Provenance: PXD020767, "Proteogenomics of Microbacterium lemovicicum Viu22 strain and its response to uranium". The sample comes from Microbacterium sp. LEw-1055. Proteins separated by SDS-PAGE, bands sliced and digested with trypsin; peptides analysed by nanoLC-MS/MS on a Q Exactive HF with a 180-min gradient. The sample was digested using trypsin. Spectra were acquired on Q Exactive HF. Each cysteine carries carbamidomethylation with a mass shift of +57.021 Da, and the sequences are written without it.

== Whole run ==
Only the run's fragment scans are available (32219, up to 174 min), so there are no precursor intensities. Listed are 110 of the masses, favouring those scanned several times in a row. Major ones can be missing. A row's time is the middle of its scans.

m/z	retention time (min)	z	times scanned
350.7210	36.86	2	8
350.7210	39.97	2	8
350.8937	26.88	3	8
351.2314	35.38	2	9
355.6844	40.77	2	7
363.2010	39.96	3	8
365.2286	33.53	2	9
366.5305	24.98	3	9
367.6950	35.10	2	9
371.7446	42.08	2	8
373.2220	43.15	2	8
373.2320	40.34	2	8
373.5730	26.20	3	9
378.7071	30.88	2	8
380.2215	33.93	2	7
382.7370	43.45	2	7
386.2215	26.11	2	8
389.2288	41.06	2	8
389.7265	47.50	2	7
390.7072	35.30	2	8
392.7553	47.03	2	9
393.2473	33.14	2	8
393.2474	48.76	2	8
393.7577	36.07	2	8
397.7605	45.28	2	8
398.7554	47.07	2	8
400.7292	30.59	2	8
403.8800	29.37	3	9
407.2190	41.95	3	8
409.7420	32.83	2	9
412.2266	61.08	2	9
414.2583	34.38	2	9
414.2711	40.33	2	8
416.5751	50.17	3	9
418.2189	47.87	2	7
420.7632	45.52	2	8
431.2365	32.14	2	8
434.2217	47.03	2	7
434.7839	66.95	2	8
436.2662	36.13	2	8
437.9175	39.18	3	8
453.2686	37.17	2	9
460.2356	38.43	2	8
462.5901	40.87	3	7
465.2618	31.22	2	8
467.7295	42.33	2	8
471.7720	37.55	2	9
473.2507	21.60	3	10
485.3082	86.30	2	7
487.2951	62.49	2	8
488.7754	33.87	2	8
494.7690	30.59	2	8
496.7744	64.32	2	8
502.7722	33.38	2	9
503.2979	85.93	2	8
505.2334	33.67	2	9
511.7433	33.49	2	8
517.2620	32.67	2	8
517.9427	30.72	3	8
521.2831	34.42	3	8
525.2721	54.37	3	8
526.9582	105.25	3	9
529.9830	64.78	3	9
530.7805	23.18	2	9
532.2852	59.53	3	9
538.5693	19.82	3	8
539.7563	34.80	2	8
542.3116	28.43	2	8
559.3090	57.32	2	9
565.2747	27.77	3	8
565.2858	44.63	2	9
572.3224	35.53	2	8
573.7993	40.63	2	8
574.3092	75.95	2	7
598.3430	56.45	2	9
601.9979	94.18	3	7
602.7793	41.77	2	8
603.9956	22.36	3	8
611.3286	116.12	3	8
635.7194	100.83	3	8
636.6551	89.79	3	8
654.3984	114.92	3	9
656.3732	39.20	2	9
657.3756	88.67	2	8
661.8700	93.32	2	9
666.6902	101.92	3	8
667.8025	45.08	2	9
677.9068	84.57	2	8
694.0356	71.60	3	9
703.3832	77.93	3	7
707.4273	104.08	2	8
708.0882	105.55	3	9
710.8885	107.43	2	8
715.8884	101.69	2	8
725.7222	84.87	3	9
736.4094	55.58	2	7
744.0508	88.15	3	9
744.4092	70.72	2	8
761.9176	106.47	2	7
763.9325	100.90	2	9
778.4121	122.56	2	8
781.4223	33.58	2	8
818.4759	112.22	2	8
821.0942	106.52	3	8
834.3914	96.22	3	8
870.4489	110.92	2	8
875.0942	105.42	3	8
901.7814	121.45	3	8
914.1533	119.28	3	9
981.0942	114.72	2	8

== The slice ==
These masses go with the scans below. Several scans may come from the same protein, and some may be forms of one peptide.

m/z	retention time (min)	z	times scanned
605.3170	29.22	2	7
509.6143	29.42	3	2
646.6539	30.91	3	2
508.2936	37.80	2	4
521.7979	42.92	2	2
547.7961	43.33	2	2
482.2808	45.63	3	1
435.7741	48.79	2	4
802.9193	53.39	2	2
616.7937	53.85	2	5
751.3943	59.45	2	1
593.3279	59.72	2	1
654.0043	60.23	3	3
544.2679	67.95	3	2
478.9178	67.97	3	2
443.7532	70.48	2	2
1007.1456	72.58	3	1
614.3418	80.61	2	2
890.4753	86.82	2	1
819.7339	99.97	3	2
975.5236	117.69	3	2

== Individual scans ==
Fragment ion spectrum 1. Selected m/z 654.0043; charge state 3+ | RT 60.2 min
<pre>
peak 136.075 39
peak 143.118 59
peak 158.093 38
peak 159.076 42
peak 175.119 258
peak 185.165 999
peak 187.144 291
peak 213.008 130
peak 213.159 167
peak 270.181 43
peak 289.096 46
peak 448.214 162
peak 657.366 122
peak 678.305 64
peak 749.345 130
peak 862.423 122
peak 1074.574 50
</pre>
Peaks accounted for: 158.093 [y1-NH3] | 159.076 [internal GT] | 175.119 [y1] | 185.165 [a2] | 213.159 [b2] | 270.181 [b3] | 448.214 [y4] | 678.305 [y6] | 749.345 [y7] | 862.423 [y8] | 1074.574 [y10]
Peptide candidates:
* VIGTEDDRLVLATESGER (0.90)

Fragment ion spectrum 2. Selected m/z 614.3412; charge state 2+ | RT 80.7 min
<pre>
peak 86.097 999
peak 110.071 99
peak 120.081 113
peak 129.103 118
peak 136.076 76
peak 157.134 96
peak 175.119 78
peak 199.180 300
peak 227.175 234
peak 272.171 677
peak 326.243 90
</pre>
Peaks accounted for: 86.097 [L/I immonium] | 175.119 [y1] | 199.180 [a2] | 227.175 [b2] | 272.171 [y2] | 326.243 [b3]
Peptide candidates:
* LLVLLCEDPR (0.90)

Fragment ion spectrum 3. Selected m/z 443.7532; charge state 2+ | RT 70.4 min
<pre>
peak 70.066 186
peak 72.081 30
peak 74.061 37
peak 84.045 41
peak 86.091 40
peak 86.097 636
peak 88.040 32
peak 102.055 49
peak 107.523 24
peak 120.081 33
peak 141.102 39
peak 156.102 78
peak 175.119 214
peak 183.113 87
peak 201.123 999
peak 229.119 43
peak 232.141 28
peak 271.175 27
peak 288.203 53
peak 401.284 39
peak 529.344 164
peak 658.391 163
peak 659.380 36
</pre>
Peaks accounted for: 84.045 [E-H2O immonium] | 86.097 [L/I immonium] | 88.040 [a1] | 102.055 [E immonium] | 175.119 [y1] | 201.123 [a2] | 229.119 [b2] | 271.175 [y2-NH3] | 288.203 [y2] | 401.284 [y3] | 529.344 [y5] | 658.391 [y6]
Peptide candidates:
* DLEGALLR (0.99)

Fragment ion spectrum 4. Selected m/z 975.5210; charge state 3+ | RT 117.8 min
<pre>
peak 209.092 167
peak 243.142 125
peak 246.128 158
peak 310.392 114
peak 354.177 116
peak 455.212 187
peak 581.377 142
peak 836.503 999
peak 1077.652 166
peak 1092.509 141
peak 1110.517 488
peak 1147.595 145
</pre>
Peaks accounted for: 246.128 [a2] | 455.212 [internal PLED] | 581.377 [y5] | 836.503 [y8] | 1077.652 [y10] | 1092.509 [b10-H2O] | 1110.517 [b10]
Peptide candidates:
* CLVVDAHDSLPLEDALVQLPSAPVPLR (0.60)
* none of these (0.40)

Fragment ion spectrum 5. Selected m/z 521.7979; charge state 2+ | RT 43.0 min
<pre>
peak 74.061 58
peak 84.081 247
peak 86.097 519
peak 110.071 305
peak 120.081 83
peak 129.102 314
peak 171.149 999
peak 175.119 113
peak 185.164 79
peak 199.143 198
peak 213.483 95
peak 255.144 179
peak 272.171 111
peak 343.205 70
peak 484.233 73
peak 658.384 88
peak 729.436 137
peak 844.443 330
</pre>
Peaks accounted for: 74.061 [T immonium] | 86.097 [L/I immonium] | 171.149 [a2] | 175.119 [y1] | 199.143 [b2] | 255.144 [y2-NH3] | 272.171 [y2] | 343.205 [y3] | 658.384 [y6] | 729.436 [y7] | 844.443 [y8]
Peptide candidates:
* VVDATTLAPR (0.99)

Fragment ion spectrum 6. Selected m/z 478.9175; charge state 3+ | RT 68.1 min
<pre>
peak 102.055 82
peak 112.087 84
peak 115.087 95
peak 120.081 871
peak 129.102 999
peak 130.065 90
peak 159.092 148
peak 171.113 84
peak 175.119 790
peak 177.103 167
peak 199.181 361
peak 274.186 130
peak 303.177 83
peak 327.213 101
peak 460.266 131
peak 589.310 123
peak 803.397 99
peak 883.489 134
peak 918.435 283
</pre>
Peaks accounted for: 102.055 [E immonium] | 112.087 [R-NH3 immonium] | 120.081 [F immonium] | 159.092 [W immonium] | 171.113 [b2] | 175.119 [y1] | 274.186 [y2] | 460.266 [y3] | 589.310 [y4] | 803.397 [y6] | 918.435 [y7]
Peptide candidates:
* LGFAKDDVEWVR (0.99)

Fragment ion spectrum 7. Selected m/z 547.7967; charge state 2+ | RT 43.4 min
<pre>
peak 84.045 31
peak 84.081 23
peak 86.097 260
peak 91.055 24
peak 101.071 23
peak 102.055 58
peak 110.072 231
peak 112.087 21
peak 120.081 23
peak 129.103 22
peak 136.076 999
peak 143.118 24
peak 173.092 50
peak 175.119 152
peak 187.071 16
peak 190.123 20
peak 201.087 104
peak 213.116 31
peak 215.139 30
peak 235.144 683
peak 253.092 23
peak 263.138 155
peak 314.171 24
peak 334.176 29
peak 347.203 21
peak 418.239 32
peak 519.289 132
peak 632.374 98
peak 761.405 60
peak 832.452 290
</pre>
Peaks accounted for: 84.045 [E-H2O immonium] | 86.097 [L/I immonium] | 102.055 [E immonium] | 112.087 [R-NH3 immonium] | 136.076 [Y immonium] | 173.092 [internal TA] | 175.119 [y1] | 201.087 [internal AE] | 215.139 [internal LT] | 235.144 [a2] | 263.138 [b2] | 314.171 [internal AEL] | 334.176 [b3] | 347.203 [y3] | 418.239 [y4] | 519.289 [y5] | 632.374 [y6] | 761.405 [y7] | 832.452 [y8]
Peptide candidates:
* YVAELTAATR (0.99)

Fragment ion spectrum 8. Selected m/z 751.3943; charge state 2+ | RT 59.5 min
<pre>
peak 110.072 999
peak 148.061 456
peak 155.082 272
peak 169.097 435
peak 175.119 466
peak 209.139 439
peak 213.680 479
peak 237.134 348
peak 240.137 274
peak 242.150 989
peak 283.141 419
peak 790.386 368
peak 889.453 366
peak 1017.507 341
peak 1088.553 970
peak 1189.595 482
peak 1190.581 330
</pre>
Peaks accounted for: 175.119 [y1] | 242.150 [b3] | 790.386 [y6] | 889.453 [y7] | 1017.507 [y8] | 1088.553 [y9] | 1189.595 [y10]
Peptide candidates:
* AGIATAQVNQELMR (0.99)

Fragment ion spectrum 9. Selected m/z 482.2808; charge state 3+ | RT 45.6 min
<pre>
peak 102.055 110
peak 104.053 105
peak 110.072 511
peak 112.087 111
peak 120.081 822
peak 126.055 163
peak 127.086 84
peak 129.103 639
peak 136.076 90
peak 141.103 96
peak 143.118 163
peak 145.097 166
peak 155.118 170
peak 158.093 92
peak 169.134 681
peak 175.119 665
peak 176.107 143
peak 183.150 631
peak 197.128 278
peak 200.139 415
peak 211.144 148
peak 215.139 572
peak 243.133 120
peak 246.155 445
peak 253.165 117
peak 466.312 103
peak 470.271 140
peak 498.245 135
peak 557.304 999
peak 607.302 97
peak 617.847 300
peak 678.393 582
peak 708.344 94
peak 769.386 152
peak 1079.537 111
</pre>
Peaks accounted for: 112.087 [R-NH3 immonium] | 158.093 [y1-NH3] | 175.119 [y1] | 183.150 [a2] | 211.144 [b2] | 466.312 [internal PVLR] | 470.271 [y4] | 557.304 [y5] | 617.847 [y11 2+] | 678.393 [internal PVLRPD] | 769.386 [y7]
Peptide candidates:
* LPPVLRPDSPPTR (0.90)

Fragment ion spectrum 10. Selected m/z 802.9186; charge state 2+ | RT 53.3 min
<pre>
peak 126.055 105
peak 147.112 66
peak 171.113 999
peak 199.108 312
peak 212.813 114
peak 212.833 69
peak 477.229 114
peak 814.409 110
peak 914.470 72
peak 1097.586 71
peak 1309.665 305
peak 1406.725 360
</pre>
Peaks accounted for: 147.112 [y1] | 171.113 [a2] | 199.108 [b2] | 477.229 [y5] | 814.409 [y8] | 1097.586 [y11] | 1309.665 [y13] | 1406.725 [y14]
Peptide candidates:
* TPPPDAIVSHLSGGEK (0.90)

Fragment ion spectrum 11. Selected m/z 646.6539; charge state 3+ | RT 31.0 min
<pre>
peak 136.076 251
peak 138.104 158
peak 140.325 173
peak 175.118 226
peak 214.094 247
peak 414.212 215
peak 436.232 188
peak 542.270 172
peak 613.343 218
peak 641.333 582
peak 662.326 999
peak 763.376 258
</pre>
Peaks accounted for: 136.076 [Y immonium] | 175.118 [y1] | 414.212 [b3] | 436.232 [y3] | 542.270 [b4] | 613.343 [a5] | 641.333 [b5] | 662.326 [y5] | 763.376 [y6]
Peptide candidates:
* RQEQVKENYTPENFR (0.99)

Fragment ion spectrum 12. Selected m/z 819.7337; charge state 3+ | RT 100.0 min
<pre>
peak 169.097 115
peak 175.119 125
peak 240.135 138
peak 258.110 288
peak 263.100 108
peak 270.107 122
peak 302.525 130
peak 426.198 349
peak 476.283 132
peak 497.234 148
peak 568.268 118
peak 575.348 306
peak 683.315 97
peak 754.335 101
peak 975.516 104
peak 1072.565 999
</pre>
Peaks accounted for: 169.097 [internal PA] | 175.119 [y1] | 240.135 [internal PAA] | 258.110 [b3] | 263.100 [internal FD] | 270.107 [internal PGD] | 426.198 [b5] | 476.283 [y4] | 497.234 [b6] | 568.268 [b7] | 575.348 [y5] | 754.335 [b9] | 975.516 [y9] | 1072.565 [y10]
Peptide candidates:
* AADPAAADAFDAAVQPGDLDVISTR (0.90)

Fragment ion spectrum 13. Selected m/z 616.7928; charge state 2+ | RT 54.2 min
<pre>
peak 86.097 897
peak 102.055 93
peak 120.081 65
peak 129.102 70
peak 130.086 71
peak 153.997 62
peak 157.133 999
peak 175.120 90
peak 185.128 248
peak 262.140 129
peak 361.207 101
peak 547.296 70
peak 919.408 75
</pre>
Peaks accounted for: 86.097 [L/I immonium] | 102.055 [E immonium] | 129.102 [y1-H2O] | 130.086 [y1-NH3] | 157.133 [a2] | 185.128 [b2] | 262.140 [y2] | 361.207 [y3] | 547.296 [y4] | 919.408 [y8]
Peptide candidates:
* ALEGDAEWVDK (0.99)

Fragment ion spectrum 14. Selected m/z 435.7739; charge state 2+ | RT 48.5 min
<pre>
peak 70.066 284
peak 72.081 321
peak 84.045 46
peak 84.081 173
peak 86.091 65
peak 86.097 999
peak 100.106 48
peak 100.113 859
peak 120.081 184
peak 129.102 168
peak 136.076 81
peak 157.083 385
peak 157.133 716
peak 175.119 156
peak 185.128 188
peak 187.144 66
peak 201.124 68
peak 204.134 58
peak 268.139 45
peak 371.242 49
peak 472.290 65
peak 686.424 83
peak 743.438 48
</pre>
Peaks accounted for: 70.066 [P immonium] | 72.081 [V immonium] | 86.097 [L/I immonium] | 157.133 [a2] | 175.119 [y1] | 185.128 [b2] | 371.242 [y3] | 472.290 [y4] | 686.424 [y6]
Peptide candidates:
* ALTLTPVR (0.98)

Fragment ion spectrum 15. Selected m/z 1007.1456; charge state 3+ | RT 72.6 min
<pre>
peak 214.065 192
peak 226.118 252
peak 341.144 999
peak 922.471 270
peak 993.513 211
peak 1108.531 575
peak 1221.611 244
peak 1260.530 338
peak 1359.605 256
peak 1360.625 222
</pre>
Peaks accounted for: 226.118 [internal PQ] | 341.144 [internal PQD] | 922.471 [y8] | 993.513 [y9] | 1108.531 [y10] | 1221.611 [y11] | 1260.530 [b11] | 1359.605 [b12]
Peptide candidates:
* YNGMNHVESVEVPQDVLDAGYAEQARK (0.60)
* none of these (0.40)

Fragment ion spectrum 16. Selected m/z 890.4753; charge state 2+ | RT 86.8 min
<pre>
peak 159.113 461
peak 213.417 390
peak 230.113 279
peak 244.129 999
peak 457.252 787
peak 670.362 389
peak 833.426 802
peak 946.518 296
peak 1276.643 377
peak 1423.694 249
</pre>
Peaks accounted for: 159.113 [a2] | 230.113 [internal TQ] | 244.129 [b3] | 457.252 [y4] | 670.362 [y7] | 833.426 [y8] | 946.518 [y9]
Peptide candidates:
* SVGLFTTQIYGGVPQGR (0.90)

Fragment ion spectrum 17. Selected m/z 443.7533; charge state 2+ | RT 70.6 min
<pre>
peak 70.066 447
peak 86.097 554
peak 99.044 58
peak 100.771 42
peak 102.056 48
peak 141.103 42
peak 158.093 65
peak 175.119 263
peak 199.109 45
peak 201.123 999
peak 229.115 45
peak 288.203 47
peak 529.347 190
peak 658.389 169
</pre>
The same precursor as scan 3 and at about the same time. The peaks in common include that scan's b2, y1, y2, y5 and y6.
Peaks accounted for: 86.097 [L/I immonium] | 102.056 [E immonium] | 158.093 [y1-NH3] | 175.119 [y1] | 201.123 [a2] | 229.115 [b2] | 288.203 [y2] | 529.347 [y5] | 658.389 [y6]
Peptide candidates:
* DLEGALLR (0.99)

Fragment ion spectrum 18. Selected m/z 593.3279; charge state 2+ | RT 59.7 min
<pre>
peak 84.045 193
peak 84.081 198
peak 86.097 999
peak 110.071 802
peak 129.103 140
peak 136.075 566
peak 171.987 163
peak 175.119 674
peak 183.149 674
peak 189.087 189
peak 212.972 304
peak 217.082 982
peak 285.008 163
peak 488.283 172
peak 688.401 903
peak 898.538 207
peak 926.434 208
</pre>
Peaks accounted for: 84.045 [E-H2O immonium] | 86.097 [L/I immonium] | 175.119 [y1] | 189.087 [a2] | 217.082 [b2] | 488.283 [y4] | 688.401 [y6] | 898.538 [y8]
Peptide candidates:
* TDAPITVAIER (0.99)

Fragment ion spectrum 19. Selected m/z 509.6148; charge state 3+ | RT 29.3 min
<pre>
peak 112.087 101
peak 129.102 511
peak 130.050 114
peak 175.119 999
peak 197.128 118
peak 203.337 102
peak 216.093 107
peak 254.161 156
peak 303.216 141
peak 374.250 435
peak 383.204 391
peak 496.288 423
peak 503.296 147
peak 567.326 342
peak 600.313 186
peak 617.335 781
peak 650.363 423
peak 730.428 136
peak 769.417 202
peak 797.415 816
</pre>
Peaks accounted for: 112.087 [R-NH3 immonium] | 175.119 [y1] | 254.161 [b2] | 303.216 [y2] | 374.250 [y3] | 383.204 [b3] | 496.288 [b4] | 503.296 [y4] | 567.326 [b5] | 600.313 [y5-NH3] | 617.335 [y5] | 650.363 [b6-H2O] | 730.428 [y6] | 769.417 [a7] | 797.415 [b7]
Peptide candidates:
* RPELATEINEAKR (0.99)

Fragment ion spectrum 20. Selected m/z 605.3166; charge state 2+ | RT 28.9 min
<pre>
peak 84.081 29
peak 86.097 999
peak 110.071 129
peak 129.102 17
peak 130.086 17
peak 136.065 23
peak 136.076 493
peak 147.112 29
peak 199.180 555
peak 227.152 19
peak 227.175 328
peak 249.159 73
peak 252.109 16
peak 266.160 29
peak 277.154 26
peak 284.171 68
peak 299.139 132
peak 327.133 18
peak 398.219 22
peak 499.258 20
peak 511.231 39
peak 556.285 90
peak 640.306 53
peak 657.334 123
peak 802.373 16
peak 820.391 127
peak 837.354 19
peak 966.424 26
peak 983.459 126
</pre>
Peaks accounted for: 84.081 [K-NH3 immonium] | 86.097 [L/I immonium] | 110.071 [H immonium] | 129.102 [y1-H2O] | 130.086 [y1-NH3] | 136.076 [Y immonium] | 147.112 [y1] | 199.180 [a2] | 227.175 [b2] | 249.159 [internal LY-CO] | 252.109 [internal NH] | 266.160 [y2-H2O] | 277.154 [internal LY] | 284.171 [y2] | 299.139 [internal YY-CO] | 327.133 [internal YY] | 398.219 [y3] | 499.258 [y4] | 556.285 [y5] | 640.306 [y6-NH3] | 657.334 [y6] | 802.373 [y7-H2O] | 820.391 [y7] | 966.424 [y8-NH3] | 983.459 [y8]
Peptide candidates:
* ILYYTGTNHK (0.99)

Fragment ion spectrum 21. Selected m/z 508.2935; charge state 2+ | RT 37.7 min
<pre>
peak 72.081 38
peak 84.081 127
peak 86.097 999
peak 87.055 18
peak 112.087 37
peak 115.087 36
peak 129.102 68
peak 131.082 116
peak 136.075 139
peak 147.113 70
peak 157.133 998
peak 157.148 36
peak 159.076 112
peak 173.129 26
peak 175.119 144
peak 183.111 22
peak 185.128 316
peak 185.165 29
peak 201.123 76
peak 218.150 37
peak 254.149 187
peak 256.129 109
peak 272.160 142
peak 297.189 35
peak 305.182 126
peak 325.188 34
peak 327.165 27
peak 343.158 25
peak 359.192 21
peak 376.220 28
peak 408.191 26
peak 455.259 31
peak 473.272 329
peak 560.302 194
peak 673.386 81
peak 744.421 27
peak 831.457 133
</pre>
Peaks accounted for: 84.081 [K-NH3 immonium] | 86.097 [L/I immonium] | 129.102 [y1-H2O] | 131.082 [internal SA-CO] | 147.113 [y1] | 157.133 [a2] | 159.076 [internal SA] | 185.128 [b2] | 201.123 [y2-NH3] | 218.150 [y2] | 254.149 [b3-H2O] | 256.129 [internal SPA] | 272.160 [b3] | 305.182 [y3] | 325.188 [b4-H2O] | 327.165 [internal PASA] | 359.192 [y4-NH3] | 376.220 [y4] | 455.259 [y5-H2O] | 473.272 [y5] | 560.302 [y6] | 673.386 [y7] | 744.421 [y8] | 831.457 [y9]
Peptide candidates:
* ALSALSPASAK (0.99)

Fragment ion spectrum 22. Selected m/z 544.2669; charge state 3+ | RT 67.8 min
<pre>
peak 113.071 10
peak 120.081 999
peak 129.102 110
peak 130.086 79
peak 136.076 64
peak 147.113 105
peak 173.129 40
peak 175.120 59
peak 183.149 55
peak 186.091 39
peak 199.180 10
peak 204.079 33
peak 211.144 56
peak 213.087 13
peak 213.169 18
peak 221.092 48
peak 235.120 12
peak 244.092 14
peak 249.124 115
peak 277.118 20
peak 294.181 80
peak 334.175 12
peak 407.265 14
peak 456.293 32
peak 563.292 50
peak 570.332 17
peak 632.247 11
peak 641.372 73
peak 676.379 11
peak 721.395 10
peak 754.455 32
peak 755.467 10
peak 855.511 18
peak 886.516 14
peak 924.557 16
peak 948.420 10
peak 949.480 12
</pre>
Peaks accounted for: 120.081 [F immonium] | 129.102 [y1-H2O] | 130.086 [y1-NH3] | 147.113 [y1] | 235.120 [internal PH] | 244.092 [internal EN] | 249.124 [a2] | 277.118 [b2] | 294.181 [y2] | 407.265 [y3]
Peptide candidates:
* FENGPHDLAAGDIFK (0.90)
Probably mixed in: YGLLANPALR/2 at m/z 544.32, with 175.120 [y1] | 221.092 [b2] | 334.175 [b3] | 456.293 [y4] | 570.332 [y5] | 641.372 [y6] | 754.455 [y7] | 924.557 [y9]

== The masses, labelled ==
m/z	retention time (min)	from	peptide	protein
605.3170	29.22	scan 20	ILYYTGTNHK	-
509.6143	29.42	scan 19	RPELATEINEAKR	-
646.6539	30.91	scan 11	RQEQVKENYTPENFR	-
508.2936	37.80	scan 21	ALSALSPASAK	-
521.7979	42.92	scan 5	VVDATTLAPR	-
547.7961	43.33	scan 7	YVAELTAATR	-
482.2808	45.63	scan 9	LPPVLRPDSPPTR	-
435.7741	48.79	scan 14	ALTLTPVR	-
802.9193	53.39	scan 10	TPPPDAIVSHLSGGEK	-
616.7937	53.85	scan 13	ALEGDAEWVDK	-
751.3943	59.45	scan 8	AGIATAQVNQELMR	-
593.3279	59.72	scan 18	TDAPITVAIER	-
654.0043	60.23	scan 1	VIGTEDDRLVLATESGER	-
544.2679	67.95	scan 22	FENGPHDLAAGDIFK	-
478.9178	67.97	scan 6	LGFAKDDVEWVR	-
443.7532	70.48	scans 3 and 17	DLEGALLR	-
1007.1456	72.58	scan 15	YNGMNHVESVEVPQDVLDAGYAEQARK (uncertain)	-
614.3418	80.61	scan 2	LLVLLCEDPR	-
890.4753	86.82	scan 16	SVGLFTTQIYGGVPQGR	DEAD/DEAH box helicase (A0AAD3X2T5)
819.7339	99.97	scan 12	AADPAAADAFDAAVQPGDLDVISTR	-
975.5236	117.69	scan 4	CLVVDAHDSLPLEDALVQLPSAPVPLR (uncertain)	-